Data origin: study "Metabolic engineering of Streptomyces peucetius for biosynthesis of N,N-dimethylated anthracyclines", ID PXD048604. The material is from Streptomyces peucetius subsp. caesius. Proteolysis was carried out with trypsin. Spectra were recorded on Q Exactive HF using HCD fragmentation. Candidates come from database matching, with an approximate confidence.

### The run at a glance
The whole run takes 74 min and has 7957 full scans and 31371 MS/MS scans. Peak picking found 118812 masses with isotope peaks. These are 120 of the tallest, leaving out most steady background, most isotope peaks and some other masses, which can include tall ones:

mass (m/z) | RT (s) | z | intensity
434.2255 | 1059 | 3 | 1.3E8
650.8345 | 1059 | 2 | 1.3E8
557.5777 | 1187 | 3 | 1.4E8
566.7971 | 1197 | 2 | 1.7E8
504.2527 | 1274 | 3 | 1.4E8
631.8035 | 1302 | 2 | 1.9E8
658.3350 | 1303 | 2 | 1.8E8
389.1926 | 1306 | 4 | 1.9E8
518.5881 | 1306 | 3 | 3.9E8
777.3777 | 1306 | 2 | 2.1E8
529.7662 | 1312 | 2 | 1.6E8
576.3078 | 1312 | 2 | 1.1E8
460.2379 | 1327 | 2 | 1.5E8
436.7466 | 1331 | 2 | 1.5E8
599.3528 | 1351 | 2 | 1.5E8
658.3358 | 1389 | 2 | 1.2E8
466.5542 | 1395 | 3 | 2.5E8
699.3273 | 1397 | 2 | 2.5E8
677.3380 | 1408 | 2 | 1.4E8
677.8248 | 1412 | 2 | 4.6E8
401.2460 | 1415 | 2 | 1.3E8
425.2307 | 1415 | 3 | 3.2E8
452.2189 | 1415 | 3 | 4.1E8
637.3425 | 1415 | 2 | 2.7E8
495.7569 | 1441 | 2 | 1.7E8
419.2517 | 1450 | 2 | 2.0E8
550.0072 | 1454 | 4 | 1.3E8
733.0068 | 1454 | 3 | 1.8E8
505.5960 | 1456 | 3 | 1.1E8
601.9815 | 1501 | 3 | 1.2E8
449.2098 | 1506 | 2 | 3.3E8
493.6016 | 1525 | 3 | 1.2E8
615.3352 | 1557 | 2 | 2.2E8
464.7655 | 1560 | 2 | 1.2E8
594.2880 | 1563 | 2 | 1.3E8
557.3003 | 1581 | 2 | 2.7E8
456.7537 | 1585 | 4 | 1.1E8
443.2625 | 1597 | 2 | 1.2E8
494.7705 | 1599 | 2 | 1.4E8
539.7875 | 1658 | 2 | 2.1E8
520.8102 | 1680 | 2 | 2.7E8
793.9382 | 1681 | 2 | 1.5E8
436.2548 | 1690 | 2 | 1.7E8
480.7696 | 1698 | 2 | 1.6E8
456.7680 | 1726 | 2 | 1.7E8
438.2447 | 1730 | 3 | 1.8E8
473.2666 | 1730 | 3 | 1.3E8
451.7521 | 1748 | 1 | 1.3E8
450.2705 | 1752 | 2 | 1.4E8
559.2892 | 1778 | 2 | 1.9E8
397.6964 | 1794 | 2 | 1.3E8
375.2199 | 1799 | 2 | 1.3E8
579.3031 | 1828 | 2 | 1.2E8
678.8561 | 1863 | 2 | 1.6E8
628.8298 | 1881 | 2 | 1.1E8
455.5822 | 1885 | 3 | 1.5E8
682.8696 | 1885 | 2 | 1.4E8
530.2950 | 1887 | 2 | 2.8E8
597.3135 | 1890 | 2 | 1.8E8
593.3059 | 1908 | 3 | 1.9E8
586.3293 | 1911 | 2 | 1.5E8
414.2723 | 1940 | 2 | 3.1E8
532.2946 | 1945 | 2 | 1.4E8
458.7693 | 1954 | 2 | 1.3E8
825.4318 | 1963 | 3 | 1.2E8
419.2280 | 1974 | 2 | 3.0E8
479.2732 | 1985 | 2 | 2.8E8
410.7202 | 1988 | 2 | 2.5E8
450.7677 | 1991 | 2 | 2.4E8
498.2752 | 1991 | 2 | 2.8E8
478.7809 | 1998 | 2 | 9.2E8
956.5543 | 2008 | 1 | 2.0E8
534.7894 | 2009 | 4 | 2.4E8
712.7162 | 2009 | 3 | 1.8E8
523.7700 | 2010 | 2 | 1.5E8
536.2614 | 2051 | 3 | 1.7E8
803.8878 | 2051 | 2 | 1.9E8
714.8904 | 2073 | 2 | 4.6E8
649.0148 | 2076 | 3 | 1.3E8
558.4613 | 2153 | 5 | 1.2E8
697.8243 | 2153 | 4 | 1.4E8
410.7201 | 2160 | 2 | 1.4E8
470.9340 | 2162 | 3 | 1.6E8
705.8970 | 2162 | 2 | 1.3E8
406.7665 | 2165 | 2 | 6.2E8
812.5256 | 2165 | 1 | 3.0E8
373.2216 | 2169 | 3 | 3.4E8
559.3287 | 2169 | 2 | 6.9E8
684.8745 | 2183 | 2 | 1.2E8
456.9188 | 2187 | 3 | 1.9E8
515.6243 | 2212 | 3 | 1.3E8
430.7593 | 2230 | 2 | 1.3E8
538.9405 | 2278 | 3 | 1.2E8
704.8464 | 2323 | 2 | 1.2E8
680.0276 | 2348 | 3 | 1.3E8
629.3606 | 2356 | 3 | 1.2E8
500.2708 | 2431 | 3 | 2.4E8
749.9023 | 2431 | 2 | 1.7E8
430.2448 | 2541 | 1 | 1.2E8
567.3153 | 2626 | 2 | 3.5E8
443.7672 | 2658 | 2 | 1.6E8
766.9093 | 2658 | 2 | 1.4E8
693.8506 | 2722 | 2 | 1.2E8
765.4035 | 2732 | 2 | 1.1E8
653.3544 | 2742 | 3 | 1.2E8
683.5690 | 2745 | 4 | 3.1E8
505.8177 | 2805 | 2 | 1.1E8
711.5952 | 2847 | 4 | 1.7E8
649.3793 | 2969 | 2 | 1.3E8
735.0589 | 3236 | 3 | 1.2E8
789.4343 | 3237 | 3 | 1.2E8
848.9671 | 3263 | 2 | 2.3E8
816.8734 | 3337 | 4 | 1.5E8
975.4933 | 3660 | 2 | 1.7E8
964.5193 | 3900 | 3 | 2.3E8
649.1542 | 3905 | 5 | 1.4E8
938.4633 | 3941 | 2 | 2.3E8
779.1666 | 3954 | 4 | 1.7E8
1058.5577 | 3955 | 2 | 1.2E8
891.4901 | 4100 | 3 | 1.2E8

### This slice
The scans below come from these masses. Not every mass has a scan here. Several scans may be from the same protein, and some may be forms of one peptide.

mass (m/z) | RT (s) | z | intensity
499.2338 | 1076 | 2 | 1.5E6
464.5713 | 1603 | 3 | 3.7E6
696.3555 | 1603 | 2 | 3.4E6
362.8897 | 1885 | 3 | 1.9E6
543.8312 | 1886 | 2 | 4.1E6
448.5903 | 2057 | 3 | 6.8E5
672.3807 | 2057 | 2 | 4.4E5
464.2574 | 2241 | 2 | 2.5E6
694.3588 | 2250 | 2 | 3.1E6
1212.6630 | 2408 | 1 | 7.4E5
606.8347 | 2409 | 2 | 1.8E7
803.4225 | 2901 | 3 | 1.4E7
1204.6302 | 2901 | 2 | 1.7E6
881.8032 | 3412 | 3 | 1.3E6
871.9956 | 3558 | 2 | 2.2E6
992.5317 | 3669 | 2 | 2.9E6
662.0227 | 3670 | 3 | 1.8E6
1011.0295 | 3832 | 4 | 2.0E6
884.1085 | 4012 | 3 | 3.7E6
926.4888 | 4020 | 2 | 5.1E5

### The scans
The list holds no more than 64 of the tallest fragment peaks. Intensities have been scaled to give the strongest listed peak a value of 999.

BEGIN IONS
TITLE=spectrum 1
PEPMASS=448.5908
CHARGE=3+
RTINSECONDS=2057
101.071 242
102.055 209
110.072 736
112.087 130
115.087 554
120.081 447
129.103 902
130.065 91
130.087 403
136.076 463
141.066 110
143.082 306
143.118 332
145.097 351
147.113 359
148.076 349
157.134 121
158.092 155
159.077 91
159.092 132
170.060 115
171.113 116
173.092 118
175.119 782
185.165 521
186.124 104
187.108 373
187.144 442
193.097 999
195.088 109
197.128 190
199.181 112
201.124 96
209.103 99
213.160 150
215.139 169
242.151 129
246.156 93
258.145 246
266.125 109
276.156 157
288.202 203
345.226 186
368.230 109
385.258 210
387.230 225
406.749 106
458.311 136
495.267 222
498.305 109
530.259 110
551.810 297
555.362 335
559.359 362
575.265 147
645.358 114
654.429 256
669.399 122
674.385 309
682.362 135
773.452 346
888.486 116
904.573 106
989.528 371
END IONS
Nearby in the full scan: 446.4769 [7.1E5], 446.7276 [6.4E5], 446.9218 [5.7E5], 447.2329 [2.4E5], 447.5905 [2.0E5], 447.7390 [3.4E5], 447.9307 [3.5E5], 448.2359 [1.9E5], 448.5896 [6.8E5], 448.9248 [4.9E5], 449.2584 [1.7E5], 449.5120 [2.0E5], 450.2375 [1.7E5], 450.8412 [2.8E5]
What each peak is: E immonium = 102.055 | R-NH3 immonium = 112.087 | a2 = 115.087 | y1-H2O = 129.103 | y1-NH3 = 130.087 | b2 = 143.082 | y1 = 147.113 | b3 = 242.151 | y2-H2O = 258.145 | y2 = 276.156 | y6++ = 387.230 | y8++ = 495.267 | IRVE internal = 498.305 | y9++ = 551.810 | y6 = 773.452 | y7 = 888.486 | y8 = 989.528
Peptide candidates:
- AAVITDIRVEEK (99%)

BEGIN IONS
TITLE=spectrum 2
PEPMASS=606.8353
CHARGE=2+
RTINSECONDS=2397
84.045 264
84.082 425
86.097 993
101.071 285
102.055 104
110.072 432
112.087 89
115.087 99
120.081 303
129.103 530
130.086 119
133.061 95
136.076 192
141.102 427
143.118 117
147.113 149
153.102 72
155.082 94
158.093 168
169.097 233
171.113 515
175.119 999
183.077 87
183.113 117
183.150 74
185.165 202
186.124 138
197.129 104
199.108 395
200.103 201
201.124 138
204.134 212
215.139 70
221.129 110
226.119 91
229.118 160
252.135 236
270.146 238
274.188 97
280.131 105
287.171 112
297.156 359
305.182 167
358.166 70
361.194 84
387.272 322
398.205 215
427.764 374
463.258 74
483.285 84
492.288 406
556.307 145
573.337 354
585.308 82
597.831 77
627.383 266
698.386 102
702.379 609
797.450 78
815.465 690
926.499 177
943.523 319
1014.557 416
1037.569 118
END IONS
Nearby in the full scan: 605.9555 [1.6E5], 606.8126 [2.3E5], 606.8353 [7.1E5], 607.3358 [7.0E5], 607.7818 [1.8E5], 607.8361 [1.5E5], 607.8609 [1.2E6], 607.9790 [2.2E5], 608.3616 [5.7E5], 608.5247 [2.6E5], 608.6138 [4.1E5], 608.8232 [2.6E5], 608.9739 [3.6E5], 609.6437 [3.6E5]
What each peak is: E-H2O immonium = 84.045 | L/I immonium = 86.097 | Q immonium = 101.071 | E immonium = 102.055 | R-NH3 immonium = 112.087 | PA-CO internal = 141.102 | y1-NH3 = 158.093 | PA internal = 169.097 | a2 = 171.113 | y1 = 175.119 | b2 = 199.108 | AQ internal = 200.103 | DI-CO internal = 201.124 | DI internal = 229.118 | b3-H2O = 252.135 | b3 = 270.146 | y2 = 274.188 | y5++ = 287.171 | PAQ internal = 297.156 | y3 = 387.272 | b4 = 398.205 | y8-H2O++ = 463.258 | y10++ = 556.307 | y5 = 573.337 | prec-H2O++ = 597.831 | y6 = 702.379 | y7-H2O = 797.450 | y7 = 815.465 | y8-NH3 = 926.499 | y8 = 943.523 | y9 = 1014.557
Peptide candidates:
- TPAQIEADIVR (99%)
Source protein: DUF3618 domain-containing protein (OGH68_13125, A0ABY6I5R4)

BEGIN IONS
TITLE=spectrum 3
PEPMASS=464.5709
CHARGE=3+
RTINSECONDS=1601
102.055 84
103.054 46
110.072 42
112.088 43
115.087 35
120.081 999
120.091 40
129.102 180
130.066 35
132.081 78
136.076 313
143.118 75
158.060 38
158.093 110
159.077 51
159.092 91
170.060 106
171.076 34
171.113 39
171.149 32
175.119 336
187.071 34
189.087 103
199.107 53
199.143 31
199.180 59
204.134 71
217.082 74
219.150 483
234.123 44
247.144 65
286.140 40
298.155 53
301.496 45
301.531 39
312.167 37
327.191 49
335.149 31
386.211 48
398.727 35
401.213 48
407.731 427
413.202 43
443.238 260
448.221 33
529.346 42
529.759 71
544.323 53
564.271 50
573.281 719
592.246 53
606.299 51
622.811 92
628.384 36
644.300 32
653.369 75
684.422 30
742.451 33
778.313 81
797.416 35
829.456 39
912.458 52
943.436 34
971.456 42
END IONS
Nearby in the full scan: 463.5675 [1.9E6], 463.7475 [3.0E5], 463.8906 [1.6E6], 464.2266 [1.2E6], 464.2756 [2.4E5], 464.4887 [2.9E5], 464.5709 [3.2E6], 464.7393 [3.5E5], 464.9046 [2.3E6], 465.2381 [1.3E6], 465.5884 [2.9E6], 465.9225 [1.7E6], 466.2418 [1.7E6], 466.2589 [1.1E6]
What each peak is: E immonium = 102.055 | R-NH3 immonium = 112.088 | F immonium = 120.081 | y1-NH3 = 158.093 | y1 = 175.119 | SE-CO internal = 189.087 | SE internal = 217.082 | a2 = 219.150 | b2 = 247.144 | y5-NH3++ = 327.191 | y7-H2O++ = 398.727 | y7++ = 407.731 | y9++ = 529.759 | y10-H2O++ = 564.271 | y10++ = 573.281 | y11++ = 622.811 | y5-NH3 = 653.369 | y8-NH3 = 912.458
Peptide candidates:
- FVSEDGSPRLER (90%)
Source protein: DUF3618 domain-containing protein (OGH68_13125, A0ABY6I5R4)

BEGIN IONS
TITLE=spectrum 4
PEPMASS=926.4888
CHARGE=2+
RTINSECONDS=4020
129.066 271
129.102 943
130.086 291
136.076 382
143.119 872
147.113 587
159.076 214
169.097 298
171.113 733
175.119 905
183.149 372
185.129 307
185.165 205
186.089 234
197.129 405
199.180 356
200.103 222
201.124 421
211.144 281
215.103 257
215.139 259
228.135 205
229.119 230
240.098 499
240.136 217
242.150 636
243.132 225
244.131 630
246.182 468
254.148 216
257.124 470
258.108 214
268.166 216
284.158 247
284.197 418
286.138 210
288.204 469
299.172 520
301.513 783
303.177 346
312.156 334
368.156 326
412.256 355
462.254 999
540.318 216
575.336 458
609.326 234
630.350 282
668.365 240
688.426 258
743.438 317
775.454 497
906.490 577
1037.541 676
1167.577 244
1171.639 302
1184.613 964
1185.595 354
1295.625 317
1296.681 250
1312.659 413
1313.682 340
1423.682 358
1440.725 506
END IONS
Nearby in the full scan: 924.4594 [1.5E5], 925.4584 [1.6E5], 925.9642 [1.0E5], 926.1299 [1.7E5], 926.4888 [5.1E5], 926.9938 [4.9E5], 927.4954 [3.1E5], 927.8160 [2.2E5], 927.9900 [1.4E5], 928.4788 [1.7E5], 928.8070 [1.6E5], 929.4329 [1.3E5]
What each peak is: y1-H2O = 129.102 | y1-NH3 = 130.086 | a2 = 143.119 | y1 = 147.113 | b2 = 171.113 | SL internal = 201.124 | EV internal = 229.119 | LQ internal = 242.150 | y2 = 246.182 | QQ internal = 257.124 | b3 = 284.197 | GLQ internal = 299.172 | b4 = 412.256 | y4 = 462.254 | b5 = 540.318 | y5 = 575.336 | b6 = 668.365 | y6 = 688.426 | y7 = 775.454 | y8 = 906.490 | y9 = 1037.541 | y10-NH3 = 1167.577 | y10 = 1184.613 | y11-NH3 = 1295.625 | y11 = 1312.659 | y12-NH3 = 1423.682 | y12 = 1440.725
Peptide candidates:
- IGLQQQFMMSLLSEVK (98%)

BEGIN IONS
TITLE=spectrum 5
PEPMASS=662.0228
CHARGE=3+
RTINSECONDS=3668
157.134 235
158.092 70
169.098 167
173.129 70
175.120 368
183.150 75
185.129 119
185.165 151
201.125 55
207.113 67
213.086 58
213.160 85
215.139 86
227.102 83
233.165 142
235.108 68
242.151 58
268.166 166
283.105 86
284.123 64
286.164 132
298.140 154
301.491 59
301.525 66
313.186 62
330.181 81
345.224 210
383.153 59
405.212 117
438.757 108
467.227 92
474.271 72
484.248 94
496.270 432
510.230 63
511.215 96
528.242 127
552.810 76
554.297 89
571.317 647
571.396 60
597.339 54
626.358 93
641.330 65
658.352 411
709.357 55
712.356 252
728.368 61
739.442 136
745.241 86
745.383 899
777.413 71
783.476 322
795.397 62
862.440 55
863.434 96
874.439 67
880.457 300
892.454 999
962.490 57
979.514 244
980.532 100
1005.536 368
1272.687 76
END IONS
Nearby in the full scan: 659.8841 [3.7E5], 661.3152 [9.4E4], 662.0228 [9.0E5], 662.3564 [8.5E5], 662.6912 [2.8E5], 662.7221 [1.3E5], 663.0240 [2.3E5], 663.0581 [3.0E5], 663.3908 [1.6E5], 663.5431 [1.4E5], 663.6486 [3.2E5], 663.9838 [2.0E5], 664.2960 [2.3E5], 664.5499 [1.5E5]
What each peak is: a2 = 157.134 | y1-NH3 = 158.092 | PA internal = 169.098 | y1 = 175.120 | b2 = 185.129 | VL-CO internal = 185.165 | FS-CO internal = 207.113 | DP internal = 213.086 | VL internal = 213.160 | PE internal = 227.102 | FS internal = 235.108 | LQ internal = 242.151 | PAV internal = 268.166 | DPA internal = 284.123 | y5++ = 286.164 | PEA internal = 298.140 | b3 = 313.186 | y3 = 345.224 | b5-NH3 = 467.227 | y4 = 474.271 | b5 = 484.248 | y10++ = 552.810 | y5-NH3 = 554.297 | y5 = 571.317 | b6 = 597.339 | y6-NH3 = 641.330 | y6 = 658.352 | b7 = 712.356 | y7-NH3 = 728.368 | y7 = 745.383 | b9-H2O = 862.440 | b9-NH3 = 863.434 | y8-H2O = 874.439 | b9 = 880.457 | y8 = 892.454 | b10-NH3 = 962.490 | b10 = 979.514 | y9 = 1005.536 | y12 = 1272.687
Peptide candidates:
- ALQGNLDPAVLFSSPEAVR (99%)

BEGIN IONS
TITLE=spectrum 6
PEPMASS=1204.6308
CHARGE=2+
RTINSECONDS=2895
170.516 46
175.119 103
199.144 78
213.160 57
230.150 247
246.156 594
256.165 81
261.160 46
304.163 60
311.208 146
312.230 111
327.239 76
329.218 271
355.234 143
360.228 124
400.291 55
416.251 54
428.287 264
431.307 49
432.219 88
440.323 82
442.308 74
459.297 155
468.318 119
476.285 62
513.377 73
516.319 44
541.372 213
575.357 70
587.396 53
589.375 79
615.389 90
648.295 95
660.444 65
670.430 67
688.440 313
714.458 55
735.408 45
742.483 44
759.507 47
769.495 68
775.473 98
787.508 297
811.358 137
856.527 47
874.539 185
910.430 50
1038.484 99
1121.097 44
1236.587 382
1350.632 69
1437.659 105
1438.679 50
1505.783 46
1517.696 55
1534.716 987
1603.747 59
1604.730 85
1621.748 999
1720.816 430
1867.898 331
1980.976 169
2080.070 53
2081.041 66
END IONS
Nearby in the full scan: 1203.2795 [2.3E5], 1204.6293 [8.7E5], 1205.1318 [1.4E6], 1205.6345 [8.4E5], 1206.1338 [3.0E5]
What each peak is: y1 = 175.119 | VV internal = 199.144 | VL internal = 213.160 | b2 = 230.150 | y2 = 246.156 | LF internal = 261.160 | b3-H2O = 311.208 | VVL internal = 312.230 | KVV internal = 327.239 | b3 = 329.218 | VLF internal = 360.228 | a4 = 400.291 | b4 = 428.287 | y4 = 432.219 | KVVL internal = 440.323 | VVLF internal = 459.297 | a5 = 513.377 | b5 = 541.372 | y6 = 648.295 | a6 = 660.444 | b6-H2O = 670.430 | b6 = 688.440 | b7-H2O = 769.495 | b7 = 787.508 | y7 = 811.358 | b8-H2O = 856.527 | b8 = 874.539 | y8 = 910.430 | y10 = 1038.484 | y12 = 1236.587 | y13 = 1350.632 | y14 = 1437.659 | y15-NH3 = 1517.696 | y15 = 1534.716 | y16-H2O = 1603.747 | y16-NH3 = 1604.730 | y16 = 1621.748 | y17 = 1720.816 | y18 = 1867.898 | y19 = 1980.976
Peptide candidates:
- TKVVLFVSPSNPTGAVYSEADAR (99%)

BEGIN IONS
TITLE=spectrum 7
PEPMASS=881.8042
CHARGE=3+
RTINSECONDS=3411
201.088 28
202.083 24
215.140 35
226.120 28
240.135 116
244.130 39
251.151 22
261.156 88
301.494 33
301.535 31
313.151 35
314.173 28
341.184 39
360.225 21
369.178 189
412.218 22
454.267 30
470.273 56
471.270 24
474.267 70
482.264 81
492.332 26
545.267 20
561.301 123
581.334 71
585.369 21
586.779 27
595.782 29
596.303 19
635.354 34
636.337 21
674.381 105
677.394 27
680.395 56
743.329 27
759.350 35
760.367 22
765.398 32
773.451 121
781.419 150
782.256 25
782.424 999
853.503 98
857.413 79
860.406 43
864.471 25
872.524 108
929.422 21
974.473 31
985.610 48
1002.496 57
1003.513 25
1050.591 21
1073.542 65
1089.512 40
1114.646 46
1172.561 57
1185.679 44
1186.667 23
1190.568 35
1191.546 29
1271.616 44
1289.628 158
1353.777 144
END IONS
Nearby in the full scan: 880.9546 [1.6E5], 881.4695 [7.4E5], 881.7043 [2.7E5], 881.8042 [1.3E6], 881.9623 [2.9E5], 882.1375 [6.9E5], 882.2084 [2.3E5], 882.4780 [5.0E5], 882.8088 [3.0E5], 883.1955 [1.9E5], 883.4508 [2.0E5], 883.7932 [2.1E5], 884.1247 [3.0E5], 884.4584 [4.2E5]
What each peak is: b3-H2O = 226.120 | PAA internal = 240.135 | b3 = 244.130 | y2 = 261.156 | b4-H2O = 313.151 | AEL internal = 314.173 | y3 = 360.225 | PAAE internal = 369.178 | b5-H2O = 412.218 | y4 = 474.267 | PAAEL internal = 482.264 | b11++ = 545.267 | y5 = 561.301 | PAAELV internal = 581.334 | b12-H2O++ = 586.779 | b12++ = 595.782 | y6 = 674.381 | y13++ = 677.394 | y7 = 773.451 | y8 = 872.524 | b10 = 974.473 | y9 = 985.610 | b11 = 1089.512 | y10 = 1114.646 | b12-H2O = 1172.561 | y11 = 1185.679 | b12 = 1190.568 | b13-H2O = 1271.616 | b13 = 1289.628 | y13 = 1353.777
Peptide candidates:
- SGVSVTKDAEDTVPAAELVVLSNVNK as its M+1 isotope (99%)

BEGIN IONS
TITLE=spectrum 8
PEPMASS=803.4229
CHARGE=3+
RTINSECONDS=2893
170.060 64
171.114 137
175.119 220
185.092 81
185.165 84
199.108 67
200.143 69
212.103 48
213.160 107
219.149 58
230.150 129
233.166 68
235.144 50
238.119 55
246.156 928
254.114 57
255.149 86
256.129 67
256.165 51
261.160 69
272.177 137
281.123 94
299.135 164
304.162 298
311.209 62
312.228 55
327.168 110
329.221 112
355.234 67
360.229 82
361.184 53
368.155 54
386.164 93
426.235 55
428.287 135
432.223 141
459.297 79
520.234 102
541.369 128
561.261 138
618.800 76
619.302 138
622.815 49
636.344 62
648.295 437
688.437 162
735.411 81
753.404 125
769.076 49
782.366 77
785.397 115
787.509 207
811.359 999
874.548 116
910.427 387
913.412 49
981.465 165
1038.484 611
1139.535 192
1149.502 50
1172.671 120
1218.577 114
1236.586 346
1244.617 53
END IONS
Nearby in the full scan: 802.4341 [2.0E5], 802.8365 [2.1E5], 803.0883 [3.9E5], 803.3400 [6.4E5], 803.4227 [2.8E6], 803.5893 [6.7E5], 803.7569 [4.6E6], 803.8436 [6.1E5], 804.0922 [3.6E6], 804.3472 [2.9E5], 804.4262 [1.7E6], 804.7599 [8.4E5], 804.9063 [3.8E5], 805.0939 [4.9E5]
The same neutral mass as scan 6, in a different charge state and at about the same time. Shared peaks include that scan's y1, y2, y4, y6, y7, y8, y10 and y12.
What each peak is: AV internal = 171.114 | y1 = 175.119 | SP internal = 185.092 | VL-CO internal = 185.165 | PT internal = 199.108 | NP internal = 212.103 | VL internal = 213.160 | b2 = 230.150 | LF-CO internal = 233.166 | PTG-H2O internal = 238.119 | y2 = 246.156 | PTG internal = 256.129 | LF internal = 261.160 | PSN-H2O internal = 281.123 | PSN internal = 299.135 | b3-H2O = 311.209 | VVL internal = 312.228 | PTGA internal = 327.168 | b3 = 329.221 | VLF internal = 360.229 | y3 = 361.184 | SPSN internal = 386.164 | PTGAV internal = 426.235 | b4 = 428.287 | y4 = 432.223 | VVLF internal = 459.297 | b5 = 541.369 | y5 = 561.261 | y12++ = 618.800 | y6 = 648.295 | b6 = 688.437 | b7 = 787.509 | y7 = 811.359 | b8 = 874.548 | y8 = 910.427 | y9 = 981.465 | y10 = 1038.484 | y11 = 1139.535 | b11 = 1172.671 | y12-H2O = 1218.577 | y12 = 1236.586
Peptide candidates:
- TKVVLFVSPSNPTGAVYSEADAR (99%)

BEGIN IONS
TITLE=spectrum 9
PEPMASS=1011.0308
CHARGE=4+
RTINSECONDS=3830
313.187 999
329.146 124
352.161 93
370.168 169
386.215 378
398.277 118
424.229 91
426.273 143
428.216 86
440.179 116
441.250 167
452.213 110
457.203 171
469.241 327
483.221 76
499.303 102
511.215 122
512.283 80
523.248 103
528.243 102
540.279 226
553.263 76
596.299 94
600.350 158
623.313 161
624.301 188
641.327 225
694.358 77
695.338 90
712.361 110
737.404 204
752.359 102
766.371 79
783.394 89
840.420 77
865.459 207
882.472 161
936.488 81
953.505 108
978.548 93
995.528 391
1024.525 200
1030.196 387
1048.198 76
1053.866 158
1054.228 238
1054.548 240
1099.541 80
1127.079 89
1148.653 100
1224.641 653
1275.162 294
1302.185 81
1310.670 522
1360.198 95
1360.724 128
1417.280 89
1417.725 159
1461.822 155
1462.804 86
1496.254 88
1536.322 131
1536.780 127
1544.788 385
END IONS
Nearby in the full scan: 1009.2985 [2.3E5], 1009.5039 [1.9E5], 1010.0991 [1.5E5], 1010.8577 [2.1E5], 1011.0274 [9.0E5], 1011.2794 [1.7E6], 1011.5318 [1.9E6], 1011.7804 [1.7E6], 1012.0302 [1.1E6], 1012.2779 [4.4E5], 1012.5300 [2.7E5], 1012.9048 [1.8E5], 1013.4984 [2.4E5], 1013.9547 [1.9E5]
What each peak is: b3 = 313.187 | DNV internal = 329.146 | y3 = 386.215 | a4 = 398.277 | y7-H2O++ = 424.229 | b4 = 426.273 | PGTNV internal = 469.241 | y4 = 499.303 | PGTNVA internal = 540.279 | y5 = 600.350 | y6 = 737.404 | b8-NH3 = 766.371 | b8 = 783.394 | y7 = 865.459 | b9 = 882.472 | b10-NH3 = 936.488 | b10 = 953.505 | y8 = 978.548 | y18++ = 995.528 | y29+++ = 1030.196 | y30+++ = 1053.866 | y10 = 1148.653 | y22++ = 1224.641 | y23++ = 1275.162 | y24-NH3++ = 1302.185 | y24++ = 1310.670 | y25++ = 1360.198 | y13 = 1461.822 | y28++ = 1496.254 | y29++ = 1544.788
Peptide candidates:
- LQAIGADNVAPGTNVATPVFDGAREDELAGLLQHTIPNR (99%)

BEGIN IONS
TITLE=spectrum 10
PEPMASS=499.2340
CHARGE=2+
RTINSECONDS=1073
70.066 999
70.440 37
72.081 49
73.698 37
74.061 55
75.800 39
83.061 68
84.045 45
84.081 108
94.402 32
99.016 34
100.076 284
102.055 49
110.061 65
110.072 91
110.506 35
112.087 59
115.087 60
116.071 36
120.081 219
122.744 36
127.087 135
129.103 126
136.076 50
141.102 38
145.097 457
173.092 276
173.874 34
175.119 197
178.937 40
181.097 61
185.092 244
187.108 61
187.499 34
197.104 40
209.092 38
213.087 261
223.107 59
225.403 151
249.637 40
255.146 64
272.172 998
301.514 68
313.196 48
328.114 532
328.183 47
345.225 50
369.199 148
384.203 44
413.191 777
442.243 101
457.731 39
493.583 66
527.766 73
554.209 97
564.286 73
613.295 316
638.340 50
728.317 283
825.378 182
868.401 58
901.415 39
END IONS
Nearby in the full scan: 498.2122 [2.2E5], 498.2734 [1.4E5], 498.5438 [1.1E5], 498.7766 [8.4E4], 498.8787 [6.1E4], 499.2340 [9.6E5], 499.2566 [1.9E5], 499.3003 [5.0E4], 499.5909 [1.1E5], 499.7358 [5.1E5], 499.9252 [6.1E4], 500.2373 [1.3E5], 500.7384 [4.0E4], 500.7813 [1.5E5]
What each peak is: P immonium = 70.066 | T immonium = 74.061 | E-H2O immonium = 84.045 | E immonium = 102.055 | R-NH3 immonium = 112.087 | a2 = 145.097 | b2 = 173.092 | y1 = 175.119 | PD-CO internal = 185.092 | PD internal = 213.087 | y4++ = 249.637 | y2-NH3 = 255.146 | y2 = 272.172 | PDD internal = 328.114 | y7++ = 413.191 | PDDPE internal = 554.209 | y5 = 613.295 | y6 = 728.317 | y7 = 825.378
Peptide candidates:
- ATPDDPEPR (99%)

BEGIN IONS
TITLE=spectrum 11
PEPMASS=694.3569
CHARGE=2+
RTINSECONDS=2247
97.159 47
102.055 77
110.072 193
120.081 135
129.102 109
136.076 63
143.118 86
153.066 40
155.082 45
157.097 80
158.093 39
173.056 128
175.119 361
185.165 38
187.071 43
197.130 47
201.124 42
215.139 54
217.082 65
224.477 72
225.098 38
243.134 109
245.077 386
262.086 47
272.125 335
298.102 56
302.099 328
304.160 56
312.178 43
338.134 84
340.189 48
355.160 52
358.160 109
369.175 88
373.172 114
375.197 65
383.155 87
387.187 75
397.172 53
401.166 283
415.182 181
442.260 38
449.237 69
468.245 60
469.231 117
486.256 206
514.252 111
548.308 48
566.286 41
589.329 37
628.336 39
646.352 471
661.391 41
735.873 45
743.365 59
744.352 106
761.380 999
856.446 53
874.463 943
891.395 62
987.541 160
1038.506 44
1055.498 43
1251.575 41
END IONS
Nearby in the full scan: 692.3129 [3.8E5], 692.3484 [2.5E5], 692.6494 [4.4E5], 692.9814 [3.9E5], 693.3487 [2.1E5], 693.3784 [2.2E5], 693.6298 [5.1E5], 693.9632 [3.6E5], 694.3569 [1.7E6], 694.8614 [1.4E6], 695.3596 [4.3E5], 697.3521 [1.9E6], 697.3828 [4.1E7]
What each peak is: E immonium = 102.055 | a2 = 129.102 | b2 = 157.097 | y1-NH3 = 158.093 | GD internal = 173.056 | y1 = 175.119 | TI-H2O internal = 197.130 | TI internal = 215.139 | DE-CO internal = 217.082 | EI internal = 243.134 | DE internal = 245.077 | b3 = 272.125 | GDE internal = 302.099 | y2 = 304.160 | DEI internal = 358.160 | a4 = 373.172 | y3 = 375.197 | b4-H2O = 383.155 | IN[Deamidated]GT internal = 387.187 | b4 = 401.166 | GDEI internal = 415.182 | a5 = 486.256 | b5 = 514.252 | y5 = 589.329 | y6-H2O = 628.336 | y6 = 646.352 | y7-H2O = 743.365 | y7-NH3 = 744.352 | y7 = 761.380 | y8-H2O = 856.446 | y8 = 874.463 | y9 = 987.541
Peptide candidates:
- VGDEIIN[Deamidated]GTIAER (99%)

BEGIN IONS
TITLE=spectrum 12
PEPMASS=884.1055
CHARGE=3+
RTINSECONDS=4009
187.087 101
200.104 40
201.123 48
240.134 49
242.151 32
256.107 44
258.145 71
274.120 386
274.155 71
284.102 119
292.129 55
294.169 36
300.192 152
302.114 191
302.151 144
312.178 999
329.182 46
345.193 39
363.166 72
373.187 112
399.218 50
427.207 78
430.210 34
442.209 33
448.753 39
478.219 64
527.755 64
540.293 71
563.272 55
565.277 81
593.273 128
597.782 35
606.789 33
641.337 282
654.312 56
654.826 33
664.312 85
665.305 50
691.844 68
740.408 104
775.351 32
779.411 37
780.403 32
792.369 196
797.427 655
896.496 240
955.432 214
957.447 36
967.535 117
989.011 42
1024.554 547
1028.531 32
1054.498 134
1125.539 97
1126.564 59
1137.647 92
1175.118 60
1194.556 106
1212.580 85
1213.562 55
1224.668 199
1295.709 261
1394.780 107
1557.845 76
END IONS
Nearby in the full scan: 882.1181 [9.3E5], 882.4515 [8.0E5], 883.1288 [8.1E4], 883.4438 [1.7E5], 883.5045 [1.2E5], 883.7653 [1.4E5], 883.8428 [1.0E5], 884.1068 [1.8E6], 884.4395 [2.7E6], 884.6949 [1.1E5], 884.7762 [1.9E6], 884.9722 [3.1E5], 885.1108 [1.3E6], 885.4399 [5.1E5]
What each peak is: AQ internal = 200.104 | SL internal = 201.123 | VAS-H2O internal = 240.134 | LGA internal = 242.151 | VAS internal = 258.145 | a2 = 274.120 | b2-H2O = 284.102 | QY internal = 292.129 | y2-H2O = 294.169 | b2 = 302.114 | PGF internal = 302.151 | y2 = 312.178 | ASLG internal = 329.182 | YAQ internal = 363.166 | PGFA internal = 373.187 | y7++ = 399.218 | y3 = 427.207 | PGFAG internal = 430.210 | y8++ = 448.753 | y4 = 540.293 | PGFAGY internal = 593.273 | y5 = 641.337 | y6 = 740.408 | y7-NH3 = 780.403 | y7 = 797.427 | y8 = 896.496 | y9 = 967.535 | y19++ = 989.011 | y10 = 1024.554 | y22++ = 1126.564 | y11 = 1137.647 | y23++ = 1175.118 | y12 = 1224.668 | y13 = 1295.709 | y14 = 1394.780 | y15 = 1557.845
Peptide candidates:
- DWPGFAGYAQYVASLGAVGVTLDHR (99%)

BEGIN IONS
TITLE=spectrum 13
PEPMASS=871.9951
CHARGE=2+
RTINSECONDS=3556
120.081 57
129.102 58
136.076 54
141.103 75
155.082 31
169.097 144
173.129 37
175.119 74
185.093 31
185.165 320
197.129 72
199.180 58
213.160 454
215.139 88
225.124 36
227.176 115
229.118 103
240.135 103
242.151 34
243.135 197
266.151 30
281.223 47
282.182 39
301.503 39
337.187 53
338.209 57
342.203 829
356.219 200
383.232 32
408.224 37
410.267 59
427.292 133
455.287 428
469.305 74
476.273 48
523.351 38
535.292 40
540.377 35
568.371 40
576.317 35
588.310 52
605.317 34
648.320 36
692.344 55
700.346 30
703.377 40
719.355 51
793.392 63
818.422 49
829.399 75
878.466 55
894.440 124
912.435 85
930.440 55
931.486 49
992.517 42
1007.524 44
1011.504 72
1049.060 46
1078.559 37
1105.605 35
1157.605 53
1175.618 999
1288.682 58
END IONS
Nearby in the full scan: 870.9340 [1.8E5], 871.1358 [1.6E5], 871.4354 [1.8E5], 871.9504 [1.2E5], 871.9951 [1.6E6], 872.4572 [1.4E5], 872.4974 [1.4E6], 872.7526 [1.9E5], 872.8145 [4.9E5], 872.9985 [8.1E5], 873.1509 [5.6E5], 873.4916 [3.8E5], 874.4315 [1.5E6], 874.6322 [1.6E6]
What each peak is: y1-H2O = 129.102 | PA-CO internal = 141.103 | PA internal = 169.097 | a2 = 185.165 | LT-H2O internal = 197.129 | LI-CO internal = 199.180 | b2 = 213.160 | LT internal = 215.139 | EL-H2O internal = 225.124 | LI internal = 227.176 | VE internal = 229.118 | EL internal = 243.135 | IPA internal = 282.182 | ELI-H2O internal = 338.209 | b3 = 342.203 | ELI internal = 356.219 | a4 = 427.292 | b4 = 455.287 | y4 = 476.273 | a5 = 540.377 | b5 = 568.371 | y11++ = 588.310 | y5 = 605.317 | y6 = 692.344 | y7 = 793.392 | y8 = 894.440 | y9 = 1007.524 | y10 = 1078.559 | y11-H2O = 1157.605 | y11 = 1175.618 | y12 = 1288.682
Peptide candidates:
- LVELIPALTTSEETVK (99%)

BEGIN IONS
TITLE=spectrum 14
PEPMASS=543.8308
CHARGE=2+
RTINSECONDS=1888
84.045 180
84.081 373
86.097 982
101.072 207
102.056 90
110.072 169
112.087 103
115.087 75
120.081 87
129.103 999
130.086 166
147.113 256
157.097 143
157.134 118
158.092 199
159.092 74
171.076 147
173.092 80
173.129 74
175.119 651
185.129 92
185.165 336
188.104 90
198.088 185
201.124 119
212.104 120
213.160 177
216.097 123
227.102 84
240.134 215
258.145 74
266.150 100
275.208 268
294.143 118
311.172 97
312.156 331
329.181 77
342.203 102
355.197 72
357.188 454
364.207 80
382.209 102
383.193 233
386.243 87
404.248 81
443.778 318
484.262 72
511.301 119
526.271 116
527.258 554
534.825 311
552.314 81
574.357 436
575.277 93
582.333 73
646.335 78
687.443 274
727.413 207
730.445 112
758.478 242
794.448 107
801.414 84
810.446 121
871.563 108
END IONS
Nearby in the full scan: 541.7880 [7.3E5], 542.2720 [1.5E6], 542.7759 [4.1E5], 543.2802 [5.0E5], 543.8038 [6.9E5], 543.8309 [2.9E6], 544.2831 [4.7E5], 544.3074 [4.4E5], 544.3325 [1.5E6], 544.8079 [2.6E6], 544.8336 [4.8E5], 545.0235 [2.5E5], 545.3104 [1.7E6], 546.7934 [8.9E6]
What each peak is: E-H2O immonium = 84.045 | K-NH3 immonium = 84.081 | L/I immonium = 86.097 | a1 = 101.072 | E immonium = 102.056 | y1-H2O = 129.103 | y1-NH3 = 130.086 | y1 = 147.113 | a2 = 188.104 | b2-H2O = 198.088 | b2 = 216.097 | y2 = 275.208 | b3-H2O = 311.172 | b3-NH3 = 312.156 | b3 = 329.181 | b4-H2O = 382.209 | b4-NH3 = 383.193 | y3-H2O = 386.243 | y3 = 404.248 | prec-H2O++ = 534.825 | b6-H2O = 552.314 | y5 = 574.357 | y6 = 687.443 | y7 = 758.478 | b8-H2O = 794.448 | y8 = 871.563
Peptide candidates:
- QSLALGLEKK (99%)

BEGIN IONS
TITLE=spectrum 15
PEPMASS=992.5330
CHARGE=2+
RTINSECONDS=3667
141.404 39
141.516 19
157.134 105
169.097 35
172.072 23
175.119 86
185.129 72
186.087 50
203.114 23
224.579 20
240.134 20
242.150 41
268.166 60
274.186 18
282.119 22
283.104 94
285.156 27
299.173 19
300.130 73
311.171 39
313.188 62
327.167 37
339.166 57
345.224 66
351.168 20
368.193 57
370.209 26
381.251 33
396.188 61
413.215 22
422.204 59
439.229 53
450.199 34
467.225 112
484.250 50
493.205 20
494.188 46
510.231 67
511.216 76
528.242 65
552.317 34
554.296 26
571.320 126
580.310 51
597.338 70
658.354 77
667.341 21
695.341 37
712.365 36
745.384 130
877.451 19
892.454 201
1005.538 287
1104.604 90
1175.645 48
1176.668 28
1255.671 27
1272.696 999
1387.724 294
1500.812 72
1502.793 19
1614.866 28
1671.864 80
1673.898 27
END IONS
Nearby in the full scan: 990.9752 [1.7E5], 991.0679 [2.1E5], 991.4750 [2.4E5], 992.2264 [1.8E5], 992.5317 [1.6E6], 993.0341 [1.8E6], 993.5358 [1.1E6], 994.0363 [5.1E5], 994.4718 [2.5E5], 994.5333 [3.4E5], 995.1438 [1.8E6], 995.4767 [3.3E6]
The same neutral mass as scan 5, in a different charge state and at about the same time. Recurring here: that scan's y1, y3, y5, y6, y7, y8, y9 and y12.
What each peak is: a2 = 157.134 | PA internal = 169.097 | GN internal = 172.072 | y1 = 175.119 | b2 = 185.129 | QG internal = 186.087 | LQ internal = 242.150 | PAV internal = 268.166 | y2 = 274.186 | GNL internal = 285.156 | LQG internal = 299.173 | QGN internal = 300.130 | b3 = 313.188 | y3 = 345.224 | b4 = 370.209 | PAVL internal = 381.251 | LQGN internal = 413.215 | b5-NH3 = 467.225 | b5 = 484.250 | y5-NH3 = 554.296 | y5 = 571.320 | b6-NH3 = 580.310 | b6 = 597.338 | y6 = 658.354 | b7-NH3 = 695.341 | b7 = 712.365 | y7 = 745.384 | y8 = 892.454 | y9 = 1005.538 | y10 = 1104.604 | y11 = 1175.645 | y12-NH3 = 1255.671 | y12 = 1272.696 | y13 = 1387.724 | y14 = 1500.812 | y15 = 1614.866 | y16 = 1671.864
Peptide candidates:
- ALQGNLDPAVLFSSPEAVR (99%)

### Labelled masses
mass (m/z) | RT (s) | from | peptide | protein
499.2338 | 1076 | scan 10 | ATPDDPEPR | -
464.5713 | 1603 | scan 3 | FVSEDGSPRLER | DUF3618 domain-containing protein (A0ABY6I5R4)
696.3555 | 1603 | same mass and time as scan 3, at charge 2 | FVSEDGSPRLER | DUF3618 domain-containing protein (A0ABY6I5R4)
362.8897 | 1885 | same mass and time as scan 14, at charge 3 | QSLALGLEKK | -
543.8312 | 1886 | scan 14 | QSLALGLEKK | -
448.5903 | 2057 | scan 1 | AAVITDIRVEEK | -
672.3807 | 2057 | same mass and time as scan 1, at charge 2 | AAVITDIRVEEK | -
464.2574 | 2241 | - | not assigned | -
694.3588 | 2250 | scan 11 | VGDEIIN[Deamidated]GTIAER | -
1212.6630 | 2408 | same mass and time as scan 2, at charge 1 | TPAQIEADIVR | DUF3618 domain-containing protein (A0ABY6I5R4)
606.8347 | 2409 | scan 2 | TPAQIEADIVR | DUF3618 domain-containing protein (A0ABY6I5R4)
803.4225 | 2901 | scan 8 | TKVVLFVSPSNPTGAVYSEADAR | -
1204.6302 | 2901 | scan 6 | TKVVLFVSPSNPTGAVYSEADAR | -
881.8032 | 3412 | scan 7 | SGVSVTKDAEDTVPAAELVVLSNVNK as its M+1 isotope | -
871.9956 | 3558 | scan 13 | LVELIPALTTSEETVK | -
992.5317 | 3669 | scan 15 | ALQGNLDPAVLFSSPEAVR | -
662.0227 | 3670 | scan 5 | ALQGNLDPAVLFSSPEAVR | -
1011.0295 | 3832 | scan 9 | LQAIGADNVAPGTNVATPVFDGAREDELAGLLQHTIPNR | -
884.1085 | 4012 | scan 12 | DWPGFAGYAQYVASLGAVGVTLDHR | -
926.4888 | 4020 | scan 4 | IGLQQQFMMSLLSEVK | -

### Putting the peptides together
- Scans 2 and 3: 2 peptides of DUF3618 domain-containing protein (OGH68_13125, A0ABY6I5R4). These scans cover residues 6-16 and 71-82 of its 106 residues.